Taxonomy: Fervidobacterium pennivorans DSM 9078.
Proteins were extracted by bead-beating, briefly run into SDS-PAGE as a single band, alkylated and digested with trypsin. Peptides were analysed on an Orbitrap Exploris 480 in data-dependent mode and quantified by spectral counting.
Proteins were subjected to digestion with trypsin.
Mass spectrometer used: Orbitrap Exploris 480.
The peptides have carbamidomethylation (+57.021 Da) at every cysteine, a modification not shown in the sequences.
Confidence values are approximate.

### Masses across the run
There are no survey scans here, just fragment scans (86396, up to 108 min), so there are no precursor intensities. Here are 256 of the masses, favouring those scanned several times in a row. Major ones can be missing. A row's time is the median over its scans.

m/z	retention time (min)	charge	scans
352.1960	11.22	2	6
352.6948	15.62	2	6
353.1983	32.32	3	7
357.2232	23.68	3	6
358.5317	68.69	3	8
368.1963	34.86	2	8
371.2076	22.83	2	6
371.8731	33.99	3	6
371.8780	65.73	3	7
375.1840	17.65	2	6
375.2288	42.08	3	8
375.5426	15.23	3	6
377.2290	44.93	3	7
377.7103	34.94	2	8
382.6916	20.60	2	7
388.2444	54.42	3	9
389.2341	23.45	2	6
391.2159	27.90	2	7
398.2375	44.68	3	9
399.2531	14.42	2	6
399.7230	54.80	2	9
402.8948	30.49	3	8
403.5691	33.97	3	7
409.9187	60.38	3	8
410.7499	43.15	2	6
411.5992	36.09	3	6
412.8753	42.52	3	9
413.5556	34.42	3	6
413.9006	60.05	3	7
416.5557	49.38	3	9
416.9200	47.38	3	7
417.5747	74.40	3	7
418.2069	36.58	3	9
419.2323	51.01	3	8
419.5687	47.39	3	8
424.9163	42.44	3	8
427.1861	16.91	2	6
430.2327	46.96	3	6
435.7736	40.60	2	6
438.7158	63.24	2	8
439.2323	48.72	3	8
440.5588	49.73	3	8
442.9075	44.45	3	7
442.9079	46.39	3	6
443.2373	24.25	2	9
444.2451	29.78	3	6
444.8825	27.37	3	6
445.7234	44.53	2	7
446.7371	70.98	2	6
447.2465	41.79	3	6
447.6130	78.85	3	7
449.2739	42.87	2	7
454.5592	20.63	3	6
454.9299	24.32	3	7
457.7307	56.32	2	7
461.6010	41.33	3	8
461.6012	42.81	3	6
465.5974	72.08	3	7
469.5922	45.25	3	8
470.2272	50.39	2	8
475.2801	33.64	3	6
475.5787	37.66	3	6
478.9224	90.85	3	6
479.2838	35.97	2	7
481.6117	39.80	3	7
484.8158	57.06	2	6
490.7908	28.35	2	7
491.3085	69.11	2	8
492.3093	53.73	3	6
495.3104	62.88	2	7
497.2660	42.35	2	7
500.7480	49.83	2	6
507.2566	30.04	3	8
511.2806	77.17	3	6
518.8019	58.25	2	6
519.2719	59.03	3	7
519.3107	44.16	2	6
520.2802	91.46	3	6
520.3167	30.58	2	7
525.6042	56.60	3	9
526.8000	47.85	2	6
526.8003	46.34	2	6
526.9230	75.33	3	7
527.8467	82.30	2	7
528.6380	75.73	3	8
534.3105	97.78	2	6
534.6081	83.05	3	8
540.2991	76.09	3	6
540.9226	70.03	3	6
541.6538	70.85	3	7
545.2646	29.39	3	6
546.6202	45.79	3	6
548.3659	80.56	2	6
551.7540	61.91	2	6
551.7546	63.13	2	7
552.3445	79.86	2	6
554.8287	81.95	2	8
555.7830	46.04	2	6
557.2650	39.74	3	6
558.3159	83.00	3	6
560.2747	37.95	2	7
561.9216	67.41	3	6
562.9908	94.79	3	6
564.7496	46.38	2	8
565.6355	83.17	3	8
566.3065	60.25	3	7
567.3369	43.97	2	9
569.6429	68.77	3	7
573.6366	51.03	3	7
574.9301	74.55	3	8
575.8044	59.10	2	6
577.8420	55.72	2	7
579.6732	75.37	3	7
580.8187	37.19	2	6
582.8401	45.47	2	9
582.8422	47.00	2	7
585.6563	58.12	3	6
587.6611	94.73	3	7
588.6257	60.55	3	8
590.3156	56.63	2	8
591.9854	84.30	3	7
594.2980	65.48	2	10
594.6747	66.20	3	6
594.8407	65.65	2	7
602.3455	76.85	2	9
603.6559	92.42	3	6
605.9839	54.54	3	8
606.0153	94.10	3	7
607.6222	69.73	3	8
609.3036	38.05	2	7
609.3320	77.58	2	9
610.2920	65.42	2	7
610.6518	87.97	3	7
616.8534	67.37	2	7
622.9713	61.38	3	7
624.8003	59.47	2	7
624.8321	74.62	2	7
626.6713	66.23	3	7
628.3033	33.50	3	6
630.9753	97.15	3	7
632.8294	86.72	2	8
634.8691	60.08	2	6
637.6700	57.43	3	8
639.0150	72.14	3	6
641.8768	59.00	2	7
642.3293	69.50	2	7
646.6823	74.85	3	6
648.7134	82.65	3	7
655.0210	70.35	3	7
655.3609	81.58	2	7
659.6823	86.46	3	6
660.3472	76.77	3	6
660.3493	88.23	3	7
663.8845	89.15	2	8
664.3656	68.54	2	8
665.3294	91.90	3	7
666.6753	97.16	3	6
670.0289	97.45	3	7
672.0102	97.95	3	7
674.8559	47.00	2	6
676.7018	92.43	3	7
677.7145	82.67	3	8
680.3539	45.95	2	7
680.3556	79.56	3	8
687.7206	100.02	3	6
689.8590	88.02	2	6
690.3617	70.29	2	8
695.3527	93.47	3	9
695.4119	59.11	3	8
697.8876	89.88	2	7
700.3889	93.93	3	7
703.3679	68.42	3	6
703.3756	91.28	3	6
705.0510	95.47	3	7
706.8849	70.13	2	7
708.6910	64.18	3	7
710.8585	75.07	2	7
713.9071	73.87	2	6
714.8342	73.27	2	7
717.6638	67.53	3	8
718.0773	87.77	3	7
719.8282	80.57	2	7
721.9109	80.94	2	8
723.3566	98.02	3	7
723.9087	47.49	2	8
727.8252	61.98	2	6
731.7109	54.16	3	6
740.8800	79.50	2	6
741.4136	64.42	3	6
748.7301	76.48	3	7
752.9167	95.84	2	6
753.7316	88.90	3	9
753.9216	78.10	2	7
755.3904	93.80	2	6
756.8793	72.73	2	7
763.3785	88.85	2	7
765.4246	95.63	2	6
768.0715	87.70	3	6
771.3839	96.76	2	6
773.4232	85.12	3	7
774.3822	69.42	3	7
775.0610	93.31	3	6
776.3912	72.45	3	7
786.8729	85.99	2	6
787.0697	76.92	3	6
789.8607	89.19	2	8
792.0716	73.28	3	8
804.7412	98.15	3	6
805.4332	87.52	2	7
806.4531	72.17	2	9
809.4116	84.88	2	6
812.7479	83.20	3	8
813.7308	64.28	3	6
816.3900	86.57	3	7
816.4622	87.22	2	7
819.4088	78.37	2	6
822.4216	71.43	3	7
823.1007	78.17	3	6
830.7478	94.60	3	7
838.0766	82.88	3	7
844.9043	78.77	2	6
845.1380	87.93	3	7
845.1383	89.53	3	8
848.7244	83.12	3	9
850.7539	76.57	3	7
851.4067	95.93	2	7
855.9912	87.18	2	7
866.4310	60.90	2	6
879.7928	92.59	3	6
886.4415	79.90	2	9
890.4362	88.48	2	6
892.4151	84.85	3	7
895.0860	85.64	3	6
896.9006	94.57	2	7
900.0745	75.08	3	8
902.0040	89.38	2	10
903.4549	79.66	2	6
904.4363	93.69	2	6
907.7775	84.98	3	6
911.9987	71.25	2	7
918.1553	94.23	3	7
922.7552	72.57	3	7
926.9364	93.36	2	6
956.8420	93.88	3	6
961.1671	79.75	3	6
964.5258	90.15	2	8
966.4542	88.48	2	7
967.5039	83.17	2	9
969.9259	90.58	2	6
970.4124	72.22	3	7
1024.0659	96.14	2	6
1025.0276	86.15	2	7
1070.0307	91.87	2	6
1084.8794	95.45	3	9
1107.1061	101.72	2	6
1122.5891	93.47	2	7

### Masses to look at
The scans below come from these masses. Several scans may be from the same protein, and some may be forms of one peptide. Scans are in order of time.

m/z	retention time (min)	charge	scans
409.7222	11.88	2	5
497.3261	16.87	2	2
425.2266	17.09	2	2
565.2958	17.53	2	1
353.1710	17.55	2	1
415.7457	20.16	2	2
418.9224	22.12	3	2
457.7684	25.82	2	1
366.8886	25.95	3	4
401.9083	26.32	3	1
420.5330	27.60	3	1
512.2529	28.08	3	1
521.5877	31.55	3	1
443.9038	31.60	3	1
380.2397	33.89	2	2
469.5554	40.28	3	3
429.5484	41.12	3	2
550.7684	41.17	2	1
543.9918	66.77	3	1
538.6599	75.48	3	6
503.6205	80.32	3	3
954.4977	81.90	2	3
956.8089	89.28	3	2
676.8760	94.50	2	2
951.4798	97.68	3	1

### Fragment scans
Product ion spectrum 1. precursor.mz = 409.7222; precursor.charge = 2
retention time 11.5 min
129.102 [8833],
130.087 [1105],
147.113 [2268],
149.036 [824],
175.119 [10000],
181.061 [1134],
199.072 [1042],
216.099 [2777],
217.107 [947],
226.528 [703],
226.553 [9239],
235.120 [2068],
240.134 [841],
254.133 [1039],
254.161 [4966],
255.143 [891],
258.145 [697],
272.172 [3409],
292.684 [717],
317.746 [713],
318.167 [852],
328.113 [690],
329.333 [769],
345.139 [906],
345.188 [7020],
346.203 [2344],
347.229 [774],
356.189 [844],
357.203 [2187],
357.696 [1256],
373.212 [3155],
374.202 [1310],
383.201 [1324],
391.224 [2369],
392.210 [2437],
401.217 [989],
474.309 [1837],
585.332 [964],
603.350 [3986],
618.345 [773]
Possible identities:
  SQEKQAK - 60%
  none of these - 40%
From: Bifunctional protein FolD (folD, H9UE70), if the peptide is right
Identified fragments: 129.102 = y1-H2O; 130.087 = y1-NH3; 147.113 = y1; 199.072 = b2-NH3; 216.099 = b2; 328.113 = b3-NH3; 345.139 = b3; 346.203 = y3; 357.203 = y6-H2O^2; 357.696 = y6-NH3^2; 474.309 = y4; 585.332 = y5-H2O; 603.350 = y5

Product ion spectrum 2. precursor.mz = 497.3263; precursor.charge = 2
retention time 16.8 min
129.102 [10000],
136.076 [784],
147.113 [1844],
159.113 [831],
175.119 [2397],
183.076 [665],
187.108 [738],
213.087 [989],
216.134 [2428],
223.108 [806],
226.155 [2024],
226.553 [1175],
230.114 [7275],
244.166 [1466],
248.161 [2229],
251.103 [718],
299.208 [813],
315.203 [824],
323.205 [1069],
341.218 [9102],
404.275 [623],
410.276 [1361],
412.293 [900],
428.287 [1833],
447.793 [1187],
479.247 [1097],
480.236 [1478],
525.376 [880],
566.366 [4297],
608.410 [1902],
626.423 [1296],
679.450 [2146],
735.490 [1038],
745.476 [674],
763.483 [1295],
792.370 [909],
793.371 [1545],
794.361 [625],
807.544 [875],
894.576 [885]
Possible identities:
  VSKLPKPPK - 99%
From: Bifunctional protein FolD (folD, H9UE70)
Identified fragments: 129.102 = y1-H2O; 147.113 = y1; 159.113 = a2; 187.108 = b2; 226.155 = y2-H2O; 244.166 = y2; 315.203 = b3; 341.218 = y3; 404.275 = y7^2; 410.276 = b4-H2O; 428.287 = b4; 447.793 = y8^2; 566.366 = y5; 679.450 = y6; 807.544 = y7; 894.576 = y8

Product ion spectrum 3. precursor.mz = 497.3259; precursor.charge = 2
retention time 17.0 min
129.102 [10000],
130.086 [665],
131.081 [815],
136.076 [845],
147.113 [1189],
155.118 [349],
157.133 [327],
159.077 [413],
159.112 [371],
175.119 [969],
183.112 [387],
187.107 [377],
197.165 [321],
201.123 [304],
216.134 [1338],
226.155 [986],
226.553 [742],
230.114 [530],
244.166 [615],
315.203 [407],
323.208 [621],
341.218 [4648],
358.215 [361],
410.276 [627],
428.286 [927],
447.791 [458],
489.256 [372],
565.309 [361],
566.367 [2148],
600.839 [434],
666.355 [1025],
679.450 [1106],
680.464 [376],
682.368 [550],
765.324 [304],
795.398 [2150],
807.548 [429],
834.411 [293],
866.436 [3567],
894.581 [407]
Same precursor as scan 2 and at about the same time. The peaks in common include that scan's y1, y2, y3, y5, y6, y7, y8 and y8^2.
Possible identities:
  VSKLPKPPK - 99%
From: Bifunctional protein FolD (folD, H9UE70)
Identified fragments: 129.102 = y1-H2O; 130.086 = y1-NH3; 147.113 = y1; 159.112 = a2; 187.107 = b2; 226.155 = y2-H2O; 244.166 = y2; 315.203 = b3; 323.208 = y3-H2O; 341.218 = y3; 410.276 = b4-H2O; 428.286 = b4; 447.791 = y8^2; 566.367 = y5; 679.450 = y6; 807.548 = y7; 894.581 = y8
Another precursor seems to contribute: KAETINYR (2+, m/z 497.77): 175.119 = y1; 565.309 = y4; 666.355 = y5; 795.398 = y6; 866.436 = y7

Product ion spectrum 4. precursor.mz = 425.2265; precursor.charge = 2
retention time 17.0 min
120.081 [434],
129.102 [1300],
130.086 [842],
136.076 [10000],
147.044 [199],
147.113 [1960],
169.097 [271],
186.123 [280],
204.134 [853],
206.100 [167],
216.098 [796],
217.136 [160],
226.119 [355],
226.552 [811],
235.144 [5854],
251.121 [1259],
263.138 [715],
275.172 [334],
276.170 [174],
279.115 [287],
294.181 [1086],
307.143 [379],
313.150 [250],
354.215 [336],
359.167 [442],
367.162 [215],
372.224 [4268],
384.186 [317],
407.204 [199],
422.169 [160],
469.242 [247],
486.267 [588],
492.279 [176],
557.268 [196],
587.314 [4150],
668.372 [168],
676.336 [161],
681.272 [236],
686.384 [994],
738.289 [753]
Possible identities:
  YVTNPAGK - 99%
From: Bifunctional protein FolD (folD, H9UE70)
Identified fragments: 129.102 = y1-H2O; 130.086 = y1-NH3; 136.076 = Imm-Y; 147.113 = y1; 169.097 = internal-PA; 186.123 = y2-H2O; 204.134 = y2; 216.098 = internal-TN; 226.119 = internal-PAG; 235.144 = a2; 263.138 = b2; 275.172 = y3; 313.150 = internal-TNP; 354.215 = y4-H2O; 372.224 = y4; 384.186 = internal-TNPA; 469.242 = y5-NH3; 486.267 = y5; 557.268 = b5-H2O; 587.314 = y6; 668.372 = y7-H2O; 686.384 = y7

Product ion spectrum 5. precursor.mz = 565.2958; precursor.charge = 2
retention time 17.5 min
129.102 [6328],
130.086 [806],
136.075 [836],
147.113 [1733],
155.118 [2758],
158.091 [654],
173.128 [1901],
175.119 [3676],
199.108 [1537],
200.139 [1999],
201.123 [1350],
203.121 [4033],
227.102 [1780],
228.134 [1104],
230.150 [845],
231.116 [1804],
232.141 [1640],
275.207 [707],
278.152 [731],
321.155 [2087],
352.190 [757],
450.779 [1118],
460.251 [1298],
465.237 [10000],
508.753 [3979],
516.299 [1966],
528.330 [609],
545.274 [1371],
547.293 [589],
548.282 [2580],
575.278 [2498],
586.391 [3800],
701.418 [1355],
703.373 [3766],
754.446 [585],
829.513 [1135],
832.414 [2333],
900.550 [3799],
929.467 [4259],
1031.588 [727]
Possible identities:
  ISPEKDVEGR - 99%
From: Bifunctional protein FolD (folD, H9UE70)
Identified fragments: 158.091 = y1-NH3; 173.128 = a2; 175.119 = y1; 199.108 = internal-PE-CO; 201.123 = b2; 227.102 = internal-PE; 232.141 = y2; 352.190 = y6^2; 460.251 = y4; 465.237 = y8^2; 508.753 = y9^2; 575.278 = y5; 703.373 = y6; 832.414 = y7; 929.467 = y8

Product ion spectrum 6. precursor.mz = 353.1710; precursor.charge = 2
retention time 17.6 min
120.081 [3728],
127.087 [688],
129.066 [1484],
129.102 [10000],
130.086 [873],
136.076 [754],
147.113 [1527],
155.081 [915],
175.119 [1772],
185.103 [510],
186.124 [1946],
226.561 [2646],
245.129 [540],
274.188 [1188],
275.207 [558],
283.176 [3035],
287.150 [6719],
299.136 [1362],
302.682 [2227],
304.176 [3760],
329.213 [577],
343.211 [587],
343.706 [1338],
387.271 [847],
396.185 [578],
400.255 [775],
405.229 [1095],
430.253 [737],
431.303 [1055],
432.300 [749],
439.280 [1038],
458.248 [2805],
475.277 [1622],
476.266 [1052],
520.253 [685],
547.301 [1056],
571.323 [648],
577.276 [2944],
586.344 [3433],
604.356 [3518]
Possible identities:
  GAGDMVR - 85%
  none of these - 15%
From: Enzyme of the cupin superfamily (Ferpe_1123, H9UCI1)
Identified fragments: 129.066 = b2; 175.119 = y1; 274.188 = y2; 405.229 = y3; 520.253 = y4; 577.276 = y5

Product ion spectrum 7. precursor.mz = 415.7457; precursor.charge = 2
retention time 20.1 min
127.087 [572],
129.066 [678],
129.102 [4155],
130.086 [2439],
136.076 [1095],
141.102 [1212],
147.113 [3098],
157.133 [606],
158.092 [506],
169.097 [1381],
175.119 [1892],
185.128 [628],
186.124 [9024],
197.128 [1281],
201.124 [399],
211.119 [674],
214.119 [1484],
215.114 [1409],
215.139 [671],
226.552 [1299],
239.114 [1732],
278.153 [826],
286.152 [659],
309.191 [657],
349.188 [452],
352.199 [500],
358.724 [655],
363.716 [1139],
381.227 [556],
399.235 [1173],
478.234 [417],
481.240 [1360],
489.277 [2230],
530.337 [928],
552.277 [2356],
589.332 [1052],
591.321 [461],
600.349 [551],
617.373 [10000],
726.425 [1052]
Possible identities:
  NVSKINR - 60%
  none of these - 40%
From: Glycosyltransferase (ENT78_05050, A0A7V4NEU4), if the peptide is right
Identified fragments: 158.092 = y1-NH3; 175.119 = y1; 186.124 = a2; 214.119 = b2; 309.191 = y5^2; 358.724 = y6^2; 530.337 = y4; 600.349 = y5-NH3; 617.373 = y5

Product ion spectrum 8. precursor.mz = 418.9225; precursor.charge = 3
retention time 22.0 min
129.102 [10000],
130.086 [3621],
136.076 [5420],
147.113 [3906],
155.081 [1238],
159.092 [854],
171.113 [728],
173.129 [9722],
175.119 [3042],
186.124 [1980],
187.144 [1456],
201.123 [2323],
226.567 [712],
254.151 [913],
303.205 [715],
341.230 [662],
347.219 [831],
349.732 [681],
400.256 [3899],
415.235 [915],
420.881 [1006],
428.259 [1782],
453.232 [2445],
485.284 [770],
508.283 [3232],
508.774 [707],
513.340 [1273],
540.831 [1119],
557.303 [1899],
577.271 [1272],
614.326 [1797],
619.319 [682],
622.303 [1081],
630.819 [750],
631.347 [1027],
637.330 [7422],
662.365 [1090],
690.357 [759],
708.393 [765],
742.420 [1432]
Possible identities:
  RLASEGKLPGVK - 99%
From: Small ribosomal subunit protein uS14 (rpsZ, H9UD84)
Identified fragments: 129.102 = y1-H2O; 130.086 = y1-NH3; 147.113 = y1; 254.151 = internal-PGV; 303.205 = y3; 341.230 = b3; 349.732 = y7^2; 400.256 = y4; 428.259 = b4; 513.340 = y5; 557.303 = b5; 614.326 = b6; 742.420 = b7

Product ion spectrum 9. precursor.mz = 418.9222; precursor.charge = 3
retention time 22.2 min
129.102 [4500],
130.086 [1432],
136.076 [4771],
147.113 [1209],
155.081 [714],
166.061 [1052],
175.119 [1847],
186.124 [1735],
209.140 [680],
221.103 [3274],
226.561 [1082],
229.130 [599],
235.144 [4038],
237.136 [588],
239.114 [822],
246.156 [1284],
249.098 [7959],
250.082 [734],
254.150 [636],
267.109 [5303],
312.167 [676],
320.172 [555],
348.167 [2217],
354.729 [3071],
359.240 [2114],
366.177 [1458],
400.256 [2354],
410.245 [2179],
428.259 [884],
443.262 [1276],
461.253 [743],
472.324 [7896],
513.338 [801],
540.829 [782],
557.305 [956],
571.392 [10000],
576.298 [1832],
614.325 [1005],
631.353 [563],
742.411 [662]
Same precursor as scan 8 and at about the same time. Shared peaks include that scan's b4, b5, b6, b7, y1, y4 and y5.
Possible identities:
  RLASEGKLPGVK - 90%
From: Small ribosomal subunit protein uS14 (rpsZ, H9UD84)
Identified fragments: 129.102 = y1-H2O; 130.086 = y1-NH3; 147.113 = y1; 400.256 = y4; 410.245 = b4-H2O; 428.259 = b4; 513.338 = y5; 540.829 = y11-H2O^2; 557.305 = b5; 614.325 = b6; 742.411 = b7
Another precursor seems to contribute: EHVLLAR (2+, m/z 419.25): 175.119 = y1; 246.156 = y2; 267.109 = b2; 359.240 = y3; 366.177 = b3; 472.324 = y4; 571.392 = y5

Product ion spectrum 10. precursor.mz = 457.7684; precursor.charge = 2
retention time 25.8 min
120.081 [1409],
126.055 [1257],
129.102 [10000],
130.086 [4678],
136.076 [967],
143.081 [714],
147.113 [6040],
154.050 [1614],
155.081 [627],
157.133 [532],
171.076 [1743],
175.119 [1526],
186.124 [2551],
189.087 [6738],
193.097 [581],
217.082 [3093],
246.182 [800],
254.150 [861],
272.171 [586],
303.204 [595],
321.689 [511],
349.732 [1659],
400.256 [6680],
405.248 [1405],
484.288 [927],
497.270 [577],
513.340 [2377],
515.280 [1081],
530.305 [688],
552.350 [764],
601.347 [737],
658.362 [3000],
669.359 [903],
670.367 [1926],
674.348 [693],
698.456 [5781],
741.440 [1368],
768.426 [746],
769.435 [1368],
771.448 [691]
Compared with scan 9, the neutral mass is about 340.22 Da lighter. Shared peaks include scan 9's y1, y4 and y5. Moved by the same mass: that scan's b5 to 217.082 (b2 here).
Possible identities:
  SEGKLPGVK - 99%
From: Small ribosomal subunit protein uS14 (rpsZ, H9UD84)
Identified fragments: 129.102 = y1-H2O; 130.086 = y1-NH3; 147.113 = y1; 155.081 = internal-PG; 186.124 = internal-GK; 189.087 = a2; 217.082 = b2; 246.182 = y2; 254.150 = internal-PGV; 303.204 = y3; 349.732 = y7^2; 400.256 = y4; 405.248 = y8-H2O^2; 497.270 = b5-H2O; 513.340 = y5; 515.280 = b5; 669.359 = b7; 698.456 = y7; 768.426 = b8

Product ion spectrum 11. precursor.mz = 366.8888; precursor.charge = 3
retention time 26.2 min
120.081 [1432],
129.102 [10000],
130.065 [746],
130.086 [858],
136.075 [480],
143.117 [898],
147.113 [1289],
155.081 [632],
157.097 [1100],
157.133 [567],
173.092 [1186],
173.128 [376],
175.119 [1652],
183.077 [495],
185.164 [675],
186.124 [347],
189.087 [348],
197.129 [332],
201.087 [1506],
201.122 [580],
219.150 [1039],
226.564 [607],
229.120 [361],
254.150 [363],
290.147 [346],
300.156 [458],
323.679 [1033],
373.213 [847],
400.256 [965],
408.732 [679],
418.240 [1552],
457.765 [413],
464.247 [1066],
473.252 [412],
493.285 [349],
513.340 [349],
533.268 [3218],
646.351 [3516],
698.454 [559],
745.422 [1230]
Compared with scan 9, the neutral mass is about 156.10 Da lighter. Recurring here: scan 9's y1, y4 and y5.
Possible identities:
  LASEGKLPGVK - 99%
From: Small ribosomal subunit protein uS14 (rpsZ, H9UD84)
Identified fragments: 129.102 = y1-H2O; 130.086 = y1-NH3; 147.113 = y1; 157.133 = a2; 254.150 = b3-H2O; 400.256 = y4; 418.240 = b9-H2O^2; 457.765 = y9^2; 493.285 = y10^2; 513.340 = y5; 698.454 = y7

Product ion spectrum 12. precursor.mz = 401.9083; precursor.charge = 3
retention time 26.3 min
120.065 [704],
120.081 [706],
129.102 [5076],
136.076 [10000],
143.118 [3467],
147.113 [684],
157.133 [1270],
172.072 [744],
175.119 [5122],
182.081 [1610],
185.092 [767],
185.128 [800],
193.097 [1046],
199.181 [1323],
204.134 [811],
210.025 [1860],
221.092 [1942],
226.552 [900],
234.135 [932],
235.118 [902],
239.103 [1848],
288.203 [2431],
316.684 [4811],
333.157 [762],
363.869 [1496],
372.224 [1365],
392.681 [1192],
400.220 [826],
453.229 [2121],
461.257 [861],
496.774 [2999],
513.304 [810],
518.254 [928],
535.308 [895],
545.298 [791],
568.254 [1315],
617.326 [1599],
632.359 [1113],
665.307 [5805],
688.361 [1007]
Possible identities:
  IIKYVTNPAGK - 50%
  none of these - 50%
From: Bifunctional protein FolD (folD, H9UE70), if the peptide is right
Identified fragments: 129.102 = y1-H2O; 136.076 = Imm-Y; 147.113 = y1; 199.181 = a2; 204.134 = y2; 372.224 = y4

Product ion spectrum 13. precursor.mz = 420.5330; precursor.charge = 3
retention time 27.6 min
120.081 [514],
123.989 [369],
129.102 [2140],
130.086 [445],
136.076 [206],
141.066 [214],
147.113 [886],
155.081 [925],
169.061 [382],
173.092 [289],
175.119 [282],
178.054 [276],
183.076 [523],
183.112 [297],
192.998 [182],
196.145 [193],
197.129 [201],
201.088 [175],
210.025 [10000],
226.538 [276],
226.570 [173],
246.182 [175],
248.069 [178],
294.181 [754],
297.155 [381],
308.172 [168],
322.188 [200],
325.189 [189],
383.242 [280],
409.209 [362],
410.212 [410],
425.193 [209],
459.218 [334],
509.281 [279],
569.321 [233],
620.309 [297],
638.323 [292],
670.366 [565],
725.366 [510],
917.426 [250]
Possible identities:
  EGGVSCTWHVK - 90%
From: Enzyme of the cupin superfamily (Ferpe_1123, H9UCI1)
Identified fragments: 129.102 = y1-H2O; 130.086 = y1-NH3; 147.113 = y1; 169.061 = b2-H2O; 246.182 = y2; 383.242 = y3; 459.218 = y7^2; 569.321 = y4; 670.366 = y5; 917.426 = y7

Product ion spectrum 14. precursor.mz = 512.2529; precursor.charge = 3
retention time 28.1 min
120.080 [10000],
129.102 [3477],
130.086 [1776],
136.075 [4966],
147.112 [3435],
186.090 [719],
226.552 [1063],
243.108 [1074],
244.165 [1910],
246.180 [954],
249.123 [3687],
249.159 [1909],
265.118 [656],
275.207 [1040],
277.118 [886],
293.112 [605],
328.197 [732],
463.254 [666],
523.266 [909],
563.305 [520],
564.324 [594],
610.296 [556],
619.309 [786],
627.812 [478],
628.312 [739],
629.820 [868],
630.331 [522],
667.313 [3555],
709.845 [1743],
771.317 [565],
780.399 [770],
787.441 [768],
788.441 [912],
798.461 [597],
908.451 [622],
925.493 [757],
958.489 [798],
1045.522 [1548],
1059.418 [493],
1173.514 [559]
Possible identities:
  FEGGVSCTWHVKK - 99%
From: Enzyme of the cupin superfamily (Ferpe_1123, H9UCI1)
Identified fragments: 120.080 = Imm-F; 129.102 = y1-H2O; 130.086 = y1-NH3; 147.112 = y1; 249.123 = a2; 275.207 = y2; 277.118 = b2; 523.266 = y8^2; 629.820 = y11^2; 798.461 = y6; 958.489 = y7; 1045.522 = y8
Another precursor seems to contribute: AGGGIGSNFSR (2+, m/z 511.75): 243.108 = b4; 610.296 = y5; 667.313 = y6; 780.399 = y7

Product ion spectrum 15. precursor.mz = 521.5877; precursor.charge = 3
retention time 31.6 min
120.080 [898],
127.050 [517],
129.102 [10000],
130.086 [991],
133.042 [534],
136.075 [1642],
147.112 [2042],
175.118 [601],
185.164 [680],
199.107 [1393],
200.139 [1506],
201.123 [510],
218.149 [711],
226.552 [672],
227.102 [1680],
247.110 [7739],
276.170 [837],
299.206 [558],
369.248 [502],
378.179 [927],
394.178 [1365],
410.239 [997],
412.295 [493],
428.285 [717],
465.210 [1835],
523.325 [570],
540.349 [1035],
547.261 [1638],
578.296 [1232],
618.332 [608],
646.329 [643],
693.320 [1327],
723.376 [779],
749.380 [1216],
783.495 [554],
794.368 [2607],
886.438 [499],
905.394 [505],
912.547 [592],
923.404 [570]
Possible identities:
  RFEGGVSCTWHVK - 75%
  none of these - 25%
From: Enzyme of the cupin superfamily (Ferpe_1123, H9UCI1), if the peptide is right
Identified fragments: 120.080 = Imm-F; 129.102 = y1-H2O; 130.086 = y1-NH3; 133.042 = Imm-C(cam); 147.112 = y1; 547.261 = b5; 618.332 = a6; 646.329 = b6

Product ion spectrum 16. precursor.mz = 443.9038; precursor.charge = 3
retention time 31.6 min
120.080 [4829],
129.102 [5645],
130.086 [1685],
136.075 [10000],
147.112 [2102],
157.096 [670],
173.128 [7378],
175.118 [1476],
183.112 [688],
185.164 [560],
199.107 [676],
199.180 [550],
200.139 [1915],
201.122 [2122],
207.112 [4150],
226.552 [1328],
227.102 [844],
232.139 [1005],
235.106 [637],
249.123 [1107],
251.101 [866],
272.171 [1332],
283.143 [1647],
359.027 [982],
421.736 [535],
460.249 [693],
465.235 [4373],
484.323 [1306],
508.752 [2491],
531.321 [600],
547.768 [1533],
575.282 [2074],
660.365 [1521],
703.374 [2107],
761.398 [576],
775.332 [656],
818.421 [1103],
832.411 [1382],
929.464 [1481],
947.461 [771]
Relative to scan 5, this peptide measures about 200.11 Da heavier. The peaks in common include that scan's y1, y2, y4, y6, y7, y8, y8^2 and y9^2.
Possible identities:
  SLISPEKDVEGR - 99%
From: Bifunctional protein FolD (folD, H9UE70)
Identified fragments: 173.128 = a2; 175.118 = y1; 183.112 = b2-H2O; 201.122 = b2; 232.139 = y2; 460.249 = y4; 465.235 = y8^2; 508.752 = y9^2; 703.374 = y6; 832.411 = y7; 929.464 = y8

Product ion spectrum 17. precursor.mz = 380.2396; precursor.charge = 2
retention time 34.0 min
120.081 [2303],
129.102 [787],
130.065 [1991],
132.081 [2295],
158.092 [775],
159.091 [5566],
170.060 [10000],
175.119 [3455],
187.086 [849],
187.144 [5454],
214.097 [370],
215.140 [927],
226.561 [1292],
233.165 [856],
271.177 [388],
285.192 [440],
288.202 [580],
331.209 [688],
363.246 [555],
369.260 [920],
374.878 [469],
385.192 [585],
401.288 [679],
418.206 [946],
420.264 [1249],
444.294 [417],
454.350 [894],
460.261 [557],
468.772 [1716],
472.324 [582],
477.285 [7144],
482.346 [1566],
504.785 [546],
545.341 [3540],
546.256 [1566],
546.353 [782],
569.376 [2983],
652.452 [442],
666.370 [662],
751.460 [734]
Possible identities:
  TITIVGR - 95%
From: Bifunctional protein FolD (folD, H9UE70)
Identified fragments: 158.092 = y1-NH3; 175.119 = y1; 187.144 = a2; 215.140 = b2; 331.209 = y3; 444.294 = y4; 545.341 = y5

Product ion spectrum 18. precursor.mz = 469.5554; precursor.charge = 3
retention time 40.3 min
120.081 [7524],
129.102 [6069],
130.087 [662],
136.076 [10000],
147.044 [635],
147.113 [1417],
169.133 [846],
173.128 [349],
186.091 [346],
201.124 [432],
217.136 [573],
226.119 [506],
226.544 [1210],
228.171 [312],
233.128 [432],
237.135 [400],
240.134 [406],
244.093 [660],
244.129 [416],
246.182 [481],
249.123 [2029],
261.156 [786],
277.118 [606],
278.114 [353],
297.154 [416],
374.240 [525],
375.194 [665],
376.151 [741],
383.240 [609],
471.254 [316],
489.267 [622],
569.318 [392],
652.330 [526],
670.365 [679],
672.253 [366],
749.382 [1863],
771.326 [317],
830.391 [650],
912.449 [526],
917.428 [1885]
Compared with scan 14, the neutral mass is about 128.09 Da lighter. The peaks in common include scan 14's b2 and y1. Shifted by that mass: scan 14's y6 to 670.365 (y5 here), y7 to 830.391 (y6 here), y8 to 917.428 (y7 here).
Possible identities:
  FEGGVSCTWHVK - 99%
From: Enzyme of the cupin superfamily (Ferpe_1123, H9UCI1)
Identified fragments: 120.081 = Imm-F; 129.102 = y1-H2O; 130.087 = y1-NH3; 147.113 = y1; 226.119 = internal-GVS-H2O; 228.171 = y2-H2O; 244.093 = internal-EGG; 244.129 = internal-GVS; 246.182 = y2; 249.123 = a2; 277.118 = b2; 383.240 = y3; 569.318 = y4; 670.365 = y5; 830.391 = y6; 917.428 = y7

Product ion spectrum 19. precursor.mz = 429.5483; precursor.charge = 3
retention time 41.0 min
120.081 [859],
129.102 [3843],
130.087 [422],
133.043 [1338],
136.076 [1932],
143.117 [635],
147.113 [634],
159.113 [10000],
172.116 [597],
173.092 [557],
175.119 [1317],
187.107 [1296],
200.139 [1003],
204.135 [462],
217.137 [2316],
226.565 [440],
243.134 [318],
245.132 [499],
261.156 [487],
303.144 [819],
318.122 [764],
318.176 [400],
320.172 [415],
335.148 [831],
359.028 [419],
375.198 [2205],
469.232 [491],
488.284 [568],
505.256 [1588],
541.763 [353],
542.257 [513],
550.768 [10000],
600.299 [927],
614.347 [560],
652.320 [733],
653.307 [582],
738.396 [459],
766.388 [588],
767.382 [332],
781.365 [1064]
Possible identities:
  SVYREFGICR - 99%
From: Small ribosomal subunit protein uS14 (rpsZ, H9UD84)
Identified fragments: 120.081 = Imm-F; 133.043 = Imm-C(cam); 136.076 = Imm-Y; 159.113 = a2; 175.119 = y1; 187.107 = b2; 318.122 = y2-NH3; 320.172 = internal-YR; 335.148 = y2; 469.232 = y7^2; 505.256 = y4; 541.763 = y8-H2O^2; 542.257 = y8-NH3^2; 550.768 = y8^2; 600.299 = y9^2; 652.320 = y5; 781.365 = y6

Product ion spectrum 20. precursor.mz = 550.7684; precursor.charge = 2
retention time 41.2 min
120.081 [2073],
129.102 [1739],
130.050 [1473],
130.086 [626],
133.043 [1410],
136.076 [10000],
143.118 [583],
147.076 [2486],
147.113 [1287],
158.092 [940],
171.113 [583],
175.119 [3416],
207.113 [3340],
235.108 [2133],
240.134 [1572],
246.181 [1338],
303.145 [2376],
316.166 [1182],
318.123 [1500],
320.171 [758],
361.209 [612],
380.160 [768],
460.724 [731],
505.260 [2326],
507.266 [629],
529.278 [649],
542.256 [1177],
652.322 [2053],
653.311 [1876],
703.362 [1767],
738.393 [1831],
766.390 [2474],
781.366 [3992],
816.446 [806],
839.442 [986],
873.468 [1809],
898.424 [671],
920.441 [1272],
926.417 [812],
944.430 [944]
Relative to scan 19, the neutral mass is about 186.10 Da lighter. The peaks in common include that scan's y1, y4, y5 and y6.
Possible identities:
  YREFGICR - 99%
From: Small ribosomal subunit protein uS14 (rpsZ, H9UD84)
Identified fragments: 120.081 = Imm-F; 133.043 = Imm-C(cam); 136.076 = Imm-Y; 143.118 = internal-GI-CO; 158.092 = y1-NH3; 171.113 = internal-GI; 175.119 = y1; 303.145 = b2-NH3; 318.123 = y2-NH3; 320.171 = b2; 460.724 = y7-NH3^2; 505.260 = y4; 542.256 = p-NH3^2; 652.322 = y5; 653.311 = b5; 738.393 = a6; 766.390 = b6; 781.366 = y6; 898.424 = a7; 920.441 = y7-NH3; 926.417 = b7

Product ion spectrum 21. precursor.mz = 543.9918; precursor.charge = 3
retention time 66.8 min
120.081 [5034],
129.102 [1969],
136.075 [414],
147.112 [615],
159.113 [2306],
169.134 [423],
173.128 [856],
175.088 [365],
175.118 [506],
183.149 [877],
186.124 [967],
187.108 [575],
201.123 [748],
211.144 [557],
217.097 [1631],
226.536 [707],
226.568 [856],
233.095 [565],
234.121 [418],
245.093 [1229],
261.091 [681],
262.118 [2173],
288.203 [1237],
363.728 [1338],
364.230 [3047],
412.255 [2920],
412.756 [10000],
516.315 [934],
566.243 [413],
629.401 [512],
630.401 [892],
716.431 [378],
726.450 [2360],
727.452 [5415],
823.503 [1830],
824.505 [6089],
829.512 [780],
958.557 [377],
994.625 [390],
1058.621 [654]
Possible identities:
  SVTVGKPLSM[Oxidation]LLLQK - 60%
  none of these - 40%
From: Bifunctional protein FolD (folD, H9UE70), if the peptide is right
Identified fragments: 129.102 = y1-H2O; 147.112 = y1; 159.113 = a2; 187.108 = b2; 994.625 = y9-CH4SO; 1058.621 = y9
Another precursor seems to contribute: FNPPIVELR (2+, m/z 542.81): 175.118 = y1; 262.118 = b2; 288.203 = y2; 516.315 = y4; 629.401 = y5; 726.450 = y6; 823.503 = y7

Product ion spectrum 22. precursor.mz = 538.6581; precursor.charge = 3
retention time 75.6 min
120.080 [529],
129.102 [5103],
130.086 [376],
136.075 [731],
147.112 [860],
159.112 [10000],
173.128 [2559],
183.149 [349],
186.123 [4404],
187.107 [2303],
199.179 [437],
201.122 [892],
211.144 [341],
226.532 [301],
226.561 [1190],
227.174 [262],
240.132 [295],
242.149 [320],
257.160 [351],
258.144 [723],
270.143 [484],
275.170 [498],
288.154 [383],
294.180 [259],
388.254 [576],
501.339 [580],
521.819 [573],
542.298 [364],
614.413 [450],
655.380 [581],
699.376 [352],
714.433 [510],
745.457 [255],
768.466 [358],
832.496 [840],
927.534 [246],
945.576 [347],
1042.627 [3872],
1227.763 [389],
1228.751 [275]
Possible identities:
  SVTVGKPLSMLLLQK - 99%
From: Bifunctional protein FolD (folD, H9UE70)
Identified fragments: 129.102 = y1-H2O; 130.086 = y1-NH3; 147.112 = y1; 159.112 = a2; 173.128 = internal-VT-CO; 183.149 = internal-PL-CO; 186.123 = internal-GK; 187.107 = b2; 199.179 = internal-LL-CO; 201.122 = internal-VT; 211.144 = internal-PL; 227.174 = internal-LL; 242.149 = internal-LQ; 257.160 = y2-H2O; 258.144 = y2-NH3; 270.143 = b3-H2O; 275.170 = y2; 288.154 = b3; 388.254 = y3; 501.339 = y4; 521.819 = y9^2; 542.298 = internal-PLSML; 655.380 = internal-PLSMLL; 714.433 = y13^2; 745.457 = y6; 832.496 = y7; 945.576 = y8; 1042.627 = y9

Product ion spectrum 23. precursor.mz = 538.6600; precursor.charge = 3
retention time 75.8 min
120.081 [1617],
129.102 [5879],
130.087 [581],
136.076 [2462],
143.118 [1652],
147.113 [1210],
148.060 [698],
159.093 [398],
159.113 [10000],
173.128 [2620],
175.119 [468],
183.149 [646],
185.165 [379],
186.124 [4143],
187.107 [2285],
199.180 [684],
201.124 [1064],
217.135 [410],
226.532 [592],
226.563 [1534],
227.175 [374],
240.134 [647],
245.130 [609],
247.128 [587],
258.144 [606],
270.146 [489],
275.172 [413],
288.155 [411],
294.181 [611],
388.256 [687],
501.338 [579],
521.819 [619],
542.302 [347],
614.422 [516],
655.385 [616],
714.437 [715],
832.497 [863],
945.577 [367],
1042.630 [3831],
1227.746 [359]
Same precursor as scan 22 and at about the same time. The peaks in common include scan 22's y2, y3, y4, y7, y8, y9, y9^2 and y13^2.
Possible identities:
  SVTVGKPLSMLLLQK - 99%
From: Bifunctional protein FolD (folD, H9UE70)
Identified fragments: 129.102 = y1-H2O; 130.087 = y1-NH3; 147.113 = y1; 159.113 = a2; 173.128 = internal-VT-CO; 186.124 = internal-GK; 187.107 = b2; 199.180 = internal-LL-CO; 201.124 = internal-VT; 217.135 = internal-ML-CO; 227.175 = internal-LL; 245.130 = internal-ML; 258.144 = y2-NH3; 270.146 = b3-H2O; 275.172 = y2; 288.155 = b3; 388.256 = y3; 501.338 = y4; 521.819 = y9^2; 542.302 = internal-PLSML; 614.422 = y5; 655.385 = internal-PLSMLL; 714.437 = y13^2; 832.497 = y7; 945.577 = y8; 1042.630 = y9; 1227.746 = y11

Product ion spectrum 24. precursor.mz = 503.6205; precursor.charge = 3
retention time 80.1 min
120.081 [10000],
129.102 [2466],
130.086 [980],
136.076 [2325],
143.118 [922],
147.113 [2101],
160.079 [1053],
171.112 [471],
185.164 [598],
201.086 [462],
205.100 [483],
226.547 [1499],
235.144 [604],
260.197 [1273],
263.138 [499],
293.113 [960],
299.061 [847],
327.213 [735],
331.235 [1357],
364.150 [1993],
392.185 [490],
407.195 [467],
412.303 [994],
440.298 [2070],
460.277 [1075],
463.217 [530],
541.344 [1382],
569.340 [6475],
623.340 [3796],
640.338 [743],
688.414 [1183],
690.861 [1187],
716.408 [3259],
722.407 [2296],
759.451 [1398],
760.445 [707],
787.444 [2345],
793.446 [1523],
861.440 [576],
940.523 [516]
Possible identities:
  RLGIEFAVYEALK - 99%
From: Bifunctional protein FolD (folD, H9UE70)
Identified fragments: 120.081 = Imm-F; 129.102 = y1-H2O; 130.086 = y1-NH3; 136.076 = Imm-Y; 143.118 = internal-LG-CO; 147.113 = y1; 171.112 = internal-LG; 201.086 = internal-EA; 235.144 = internal-VY-CO; 260.197 = y2; 263.138 = internal-VY; 293.113 = internal-YE; 327.213 = b3; 331.235 = y3; 364.150 = internal-YEA; 392.185 = internal-VYE; 412.303 = a4; 440.298 = b4; 460.277 = y4; 463.217 = internal-AVYE; 541.344 = a5; 569.340 = b5; 623.340 = y5; 688.414 = a6; 716.408 = b6; 722.407 = y6; 759.451 = a7; 787.444 = b7; 793.446 = y7; 940.523 = y8

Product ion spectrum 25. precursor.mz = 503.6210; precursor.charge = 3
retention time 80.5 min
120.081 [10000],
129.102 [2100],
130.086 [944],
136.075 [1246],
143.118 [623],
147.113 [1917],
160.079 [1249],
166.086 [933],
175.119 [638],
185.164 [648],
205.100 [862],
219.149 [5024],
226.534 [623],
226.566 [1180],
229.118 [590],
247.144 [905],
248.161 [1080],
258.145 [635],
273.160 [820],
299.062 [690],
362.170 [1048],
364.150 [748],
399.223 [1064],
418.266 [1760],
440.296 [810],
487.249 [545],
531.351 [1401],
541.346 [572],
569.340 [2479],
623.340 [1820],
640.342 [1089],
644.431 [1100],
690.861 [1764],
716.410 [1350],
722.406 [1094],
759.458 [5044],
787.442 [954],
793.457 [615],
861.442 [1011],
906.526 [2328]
Same precursor as scan 24 and at about the same time. The peaks in common include that scan's b4, b5, b6, b7, y1, y5 and y6.
Possible identities:
  RLGIEFAVYEALK - 99%
From: Bifunctional protein FolD (folD, H9UE70)
Identified fragments: 120.081 = Imm-F; 129.102 = y1-H2O; 130.086 = y1-NH3; 136.075 = Imm-Y; 147.113 = y1; 364.150 = internal-YEA; 440.296 = b4; 541.346 = a5; 569.340 = b5; 623.340 = y5; 716.410 = b6; 722.406 = y6; 787.442 = b7
Another precursor seems to contribute: VFDIIGLTK (2+, m/z 503.30): 247.144 = b2; 248.161 = y2; 362.170 = b3; 418.266 = y4; 531.351 = y5; 644.431 = y6; 759.458 = y7; 906.526 = y8

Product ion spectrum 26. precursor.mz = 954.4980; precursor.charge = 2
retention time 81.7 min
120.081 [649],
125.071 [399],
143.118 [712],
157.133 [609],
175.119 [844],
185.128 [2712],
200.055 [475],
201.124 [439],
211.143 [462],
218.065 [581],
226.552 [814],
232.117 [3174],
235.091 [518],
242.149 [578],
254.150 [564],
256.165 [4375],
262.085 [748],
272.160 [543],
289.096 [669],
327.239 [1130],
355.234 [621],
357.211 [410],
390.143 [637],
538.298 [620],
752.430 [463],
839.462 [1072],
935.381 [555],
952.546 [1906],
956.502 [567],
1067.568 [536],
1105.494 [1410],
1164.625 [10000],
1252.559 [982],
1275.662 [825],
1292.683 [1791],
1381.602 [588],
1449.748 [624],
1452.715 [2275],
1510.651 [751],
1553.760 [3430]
Possible identities:
  LAAVTCQPDLSTLSYLR - 99%
From: Bifunctional protein FolD (folD, H9UE70)
Identified fragments: 157.133 = a2; 175.119 = y1; 185.128 = b2; 201.124 = internal-VT; 242.149 = internal-AAV; 256.165 = b3; 262.085 = internal-TC; 289.096 = internal-CQ; 327.239 = a4; 355.234 = b4; 390.143 = internal-TCQ; 538.298 = y4; 752.430 = y6; 839.462 = y7; 952.546 = y8; 1067.568 = y9; 1164.625 = y10; 1275.662 = y11-NH3; 1292.683 = y11; 1452.715 = y12; 1553.760 = y13
Another precursor seems to contribute: ASLQEEFGLEDDMAAAGR (2+, m/z 955.43): 272.160 = b3; 1105.494 = y11; 1252.559 = y12; 1381.602 = y13; 1510.651 = y14

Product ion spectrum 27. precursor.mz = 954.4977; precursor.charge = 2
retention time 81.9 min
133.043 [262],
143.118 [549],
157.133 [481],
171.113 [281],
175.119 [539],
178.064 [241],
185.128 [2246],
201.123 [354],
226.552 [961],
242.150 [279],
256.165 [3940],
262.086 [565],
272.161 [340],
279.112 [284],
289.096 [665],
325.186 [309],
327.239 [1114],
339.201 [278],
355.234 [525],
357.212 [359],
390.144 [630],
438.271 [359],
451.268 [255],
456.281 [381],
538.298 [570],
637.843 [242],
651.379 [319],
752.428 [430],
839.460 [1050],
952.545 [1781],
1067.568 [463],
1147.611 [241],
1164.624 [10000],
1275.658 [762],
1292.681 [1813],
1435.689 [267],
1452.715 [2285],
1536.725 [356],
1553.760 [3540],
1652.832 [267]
The same precursor as scan 26 and at about the same time. The peaks in common include scan 26's y6, y7, y8, y9, y10, y11, y12 and y13.
Possible identities:
  LAAVTCQPDLSTLSYLR - 99%
From: Bifunctional protein FolD (folD, H9UE70)
Identified fragments: 133.043 = Imm-C(cam); 143.118 = internal-AV-CO; 157.133 = a2; 171.113 = internal-AV; 175.119 = y1; 185.128 = b2; 201.123 = internal-VT; 242.150 = internal-AAV; 256.165 = b3; 262.086 = internal-TC; 272.161 = internal-AVT; 289.096 = internal-CQ; 327.239 = a4; 355.234 = b4; 390.144 = internal-TCQ; 438.271 = b5-H2O; 451.268 = y3; 456.281 = b5; 538.298 = y4; 637.843 = y11-H2O^2; 651.379 = y5; 752.428 = y6; 839.460 = y7; 952.545 = y8; 1067.568 = y9; 1164.624 = y10; 1275.658 = y11-NH3; 1292.681 = y11; 1435.689 = y12-NH3; 1452.715 = y12; 1536.725 = y13-NH3; 1553.760 = y13; 1652.832 = y14

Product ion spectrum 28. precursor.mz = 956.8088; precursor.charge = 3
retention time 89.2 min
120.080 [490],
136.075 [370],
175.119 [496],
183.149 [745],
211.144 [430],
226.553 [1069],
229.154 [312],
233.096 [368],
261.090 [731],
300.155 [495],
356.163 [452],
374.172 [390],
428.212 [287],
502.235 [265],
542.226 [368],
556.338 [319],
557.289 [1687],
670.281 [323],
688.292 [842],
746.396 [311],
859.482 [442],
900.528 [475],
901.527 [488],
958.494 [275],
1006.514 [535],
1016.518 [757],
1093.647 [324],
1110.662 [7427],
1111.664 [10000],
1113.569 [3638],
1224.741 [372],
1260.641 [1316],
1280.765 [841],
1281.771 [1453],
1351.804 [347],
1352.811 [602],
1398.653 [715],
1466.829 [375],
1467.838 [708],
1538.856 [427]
Possible identities:
  HPINLGNIM[Oxidation]YDNPIFPPCTAEAVLR - 90%
From: Bifunctional protein FolD (folD, H9UE70)
Identified fragments: 120.080 = Imm-F; 136.075 = Imm-Y; 175.119 = y1; 300.155 = internal-EAV; 557.289 = y10^2; 746.396 = b7; 859.482 = b8; 1006.514 = b9; 1016.518 = y9; 1113.569 = y10; 1260.641 = y11; 1398.653 = b12

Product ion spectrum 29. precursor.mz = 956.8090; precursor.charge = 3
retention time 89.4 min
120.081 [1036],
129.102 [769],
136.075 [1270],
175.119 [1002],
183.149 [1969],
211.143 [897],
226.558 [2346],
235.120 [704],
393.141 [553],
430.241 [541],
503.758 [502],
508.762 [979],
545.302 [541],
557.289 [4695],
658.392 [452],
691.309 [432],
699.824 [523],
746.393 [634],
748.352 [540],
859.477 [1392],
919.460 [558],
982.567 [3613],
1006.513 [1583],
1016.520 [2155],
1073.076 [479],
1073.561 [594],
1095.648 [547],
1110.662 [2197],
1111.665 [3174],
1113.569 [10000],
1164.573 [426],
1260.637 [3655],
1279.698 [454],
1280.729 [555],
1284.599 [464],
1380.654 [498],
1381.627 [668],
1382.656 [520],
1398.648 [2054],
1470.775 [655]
The same precursor as scan 28 and at about the same time. Recurring here: scan 28's b8, b9, b12, y1, y9, y10, y10^2 and y11.
Possible identities:
  HPINLGNIM[Oxidation]YDNPIFPPCTAEAVLR - 99%
From: Bifunctional protein FolD (folD, H9UE70)
Identified fragments: 120.081 = Imm-F; 136.075 = Imm-Y; 175.119 = y1; 183.149 = internal-PI-CO; 211.143 = internal-PI; 235.120 = b2; 393.141 = internal-YDN; 430.241 = b8^2; 503.758 = b9^2; 508.762 = y9^2; 557.289 = y10^2; 658.392 = y6; 691.309 = b12-NH3^2; 699.824 = b12^2; 746.393 = b7; 748.352 = b13^2; 859.477 = b8; 919.460 = y8; 1006.513 = b9; 1016.520 = y9; 1113.569 = y10; 1260.637 = y11; 1284.599 = b11; 1381.627 = b12-NH3; 1398.648 = b12; 1470.775 = y13

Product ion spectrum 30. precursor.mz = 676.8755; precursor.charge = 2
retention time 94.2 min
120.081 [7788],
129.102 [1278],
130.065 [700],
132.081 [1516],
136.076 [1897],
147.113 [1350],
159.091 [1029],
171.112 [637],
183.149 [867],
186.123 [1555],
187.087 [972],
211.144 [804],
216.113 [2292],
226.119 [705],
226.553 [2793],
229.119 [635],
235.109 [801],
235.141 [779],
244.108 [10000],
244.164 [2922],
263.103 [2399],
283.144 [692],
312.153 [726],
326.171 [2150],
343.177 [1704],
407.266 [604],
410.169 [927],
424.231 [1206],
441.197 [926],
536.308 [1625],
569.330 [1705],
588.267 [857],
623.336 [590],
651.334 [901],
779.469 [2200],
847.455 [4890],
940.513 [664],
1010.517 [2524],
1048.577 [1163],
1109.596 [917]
Compared with scan 24, this peptide measures about 156.10 Da lighter. Shared peaks include that scan's y1, y5 and y8. Moved by the same mass: scan 24's b3 to 171.112 (b2 here).
Possible identities:
  LGIEFAVYEALK - 90%
From: Bifunctional protein FolD (folD, H9UE70)
Identified fragments: 120.081 = Imm-F; 129.102 = y1-H2O; 136.076 = Imm-Y; 147.113 = y1; 171.112 = b2; 623.336 = y5; 940.513 = y8

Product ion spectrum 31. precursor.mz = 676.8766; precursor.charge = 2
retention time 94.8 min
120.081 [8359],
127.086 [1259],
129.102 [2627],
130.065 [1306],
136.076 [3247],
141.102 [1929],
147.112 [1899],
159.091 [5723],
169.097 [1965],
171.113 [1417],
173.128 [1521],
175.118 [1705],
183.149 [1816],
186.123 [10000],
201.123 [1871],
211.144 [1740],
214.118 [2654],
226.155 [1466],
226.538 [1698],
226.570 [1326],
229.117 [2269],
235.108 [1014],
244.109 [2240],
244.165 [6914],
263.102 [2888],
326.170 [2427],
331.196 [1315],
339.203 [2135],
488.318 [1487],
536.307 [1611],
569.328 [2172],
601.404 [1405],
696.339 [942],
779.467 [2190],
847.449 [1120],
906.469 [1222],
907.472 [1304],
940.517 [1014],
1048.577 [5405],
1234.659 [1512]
Same precursor as scan 30. The peaks in common include that scan's b2, y1 and y8.
Possible identities:
  LGIEFAVYEALK - 90%
From: Bifunctional protein FolD (folD, H9UE70)
Identified fragments: 120.081 = Imm-F; 129.102 = y1-H2O; 136.076 = Imm-Y; 147.112 = y1; 171.113 = b2; 940.517 = y8

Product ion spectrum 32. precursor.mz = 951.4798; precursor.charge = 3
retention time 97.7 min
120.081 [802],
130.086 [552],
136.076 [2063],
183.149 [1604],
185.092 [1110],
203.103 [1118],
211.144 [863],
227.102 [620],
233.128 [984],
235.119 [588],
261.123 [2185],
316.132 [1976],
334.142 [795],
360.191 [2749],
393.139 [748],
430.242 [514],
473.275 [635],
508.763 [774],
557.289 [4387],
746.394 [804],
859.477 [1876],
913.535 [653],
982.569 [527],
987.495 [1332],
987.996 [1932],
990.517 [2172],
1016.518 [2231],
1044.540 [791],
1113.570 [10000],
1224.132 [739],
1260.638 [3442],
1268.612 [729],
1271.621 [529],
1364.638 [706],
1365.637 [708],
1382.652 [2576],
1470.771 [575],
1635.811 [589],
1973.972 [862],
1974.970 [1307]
Compared with scan 28, the neutral mass is about 15.99 Da lighter. The peaks in common include that scan's b7, b8, y9, y10, y10^2 and y11. Shifted by that mass: that scan's b9 to 990.517, b12 to 1382.652.
Possible identities:
  HPINLGNIMYDNPIFPPCTAEAVLR - 90%
From: Bifunctional protein FolD (folD, H9UE70)
Identified fragments: 120.081 = Imm-F; 136.076 = Imm-Y; 183.149 = internal-PI-CO; 211.144 = internal-PI; 235.119 = b2; 393.139 = internal-YDN; 430.242 = b8^2; 508.763 = y9^2; 557.289 = y10^2; 746.394 = b7; 859.477 = b8; 990.517 = b9; 1016.518 = y9; 1113.570 = y10; 1260.638 = y11; 1268.612 = b11; 1364.638 = b12-H2O; 1365.637 = b12-H2O+i; 1382.652 = b12; 1470.771 = y13

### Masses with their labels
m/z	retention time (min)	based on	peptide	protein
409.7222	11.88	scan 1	SQEKQAK (uncertain)	folD, if the peptide is right
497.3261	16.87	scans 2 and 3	VSKLPKPPK	folD
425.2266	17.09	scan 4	YVTNPAGK	folD
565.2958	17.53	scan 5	ISPEKDVEGR	folD
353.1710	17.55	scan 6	GAGDMVR	Enzyme of the cupin superfamily (H9UCI1)
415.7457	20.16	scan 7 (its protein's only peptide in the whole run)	NVSKINR (uncertain)	Glycosyltransferase (A0A7V4NEU4), if the peptide is right (rests on one peptide)
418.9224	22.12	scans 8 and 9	RLASEGKLPGVK	rpsZ
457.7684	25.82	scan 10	SEGKLPGVK	rpsZ
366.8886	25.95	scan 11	LASEGKLPGVK	rpsZ
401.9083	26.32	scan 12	IIKYVTNPAGK (only a guess)	folD, if the peptide is right
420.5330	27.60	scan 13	EGGVSCTWHVK	Enzyme of the cupin superfamily (H9UCI1)
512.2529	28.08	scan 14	FEGGVSCTWHVKK	Enzyme of the cupin superfamily (H9UCI1)
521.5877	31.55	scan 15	RFEGGVSCTWHVK (uncertain)	Enzyme of the cupin superfamily (H9UCI1), if the peptide is right
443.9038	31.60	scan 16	SLISPEKDVEGR	folD
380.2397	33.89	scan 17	TITIVGR	folD
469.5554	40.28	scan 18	FEGGVSCTWHVK	Enzyme of the cupin superfamily (H9UCI1)
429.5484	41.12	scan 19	SVYREFGICR	rpsZ
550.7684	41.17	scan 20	YREFGICR	rpsZ
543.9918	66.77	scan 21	SVTVGKPLSM[Oxidation]LLLQK (uncertain)	folD, if the peptide is right
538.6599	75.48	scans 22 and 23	SVTVGKPLSMLLLQK	folD
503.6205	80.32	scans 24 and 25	RLGIEFAVYEALK	folD
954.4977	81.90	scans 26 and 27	LAAVTCQPDLSTLSYLR	folD
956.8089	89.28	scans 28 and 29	HPINLGNIM[Oxidation]YDNPIFPPCTAEAVLR	folD
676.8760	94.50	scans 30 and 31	LGIEFAVYEALK	folD
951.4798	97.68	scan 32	HPINLGNIMYDNPIFPPCTAEAVLR	folD

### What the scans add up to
- Scans 2, 3, 4, 5, 16, 17, 22, 23, 24, 25, 26, 27, 28, 29, 30, 31 and 32: 10 peptides of Bifunctional protein FolD (folD, H9UE70). These scans cover residues 20-45, 53-65, 102-138 and 142-171 of its 273 residues. Scans 1, 12 and 21 may belong here too.
- Scans 6, 13, 14 and 18: 4 peptides of Enzyme of the cupin superfamily (Ferpe_1123, H9UCI1). These scans cover residues 60-79 of its 88 residues. Scan 15 may belong here too.
- Scans 8, 9, 10, 11, 19 and 20: 5 peptides of Small ribosomal subunit protein uS14 (rpsZ, H9UD84). These scans cover residues 32-41 and 46-57 of its 61 residues.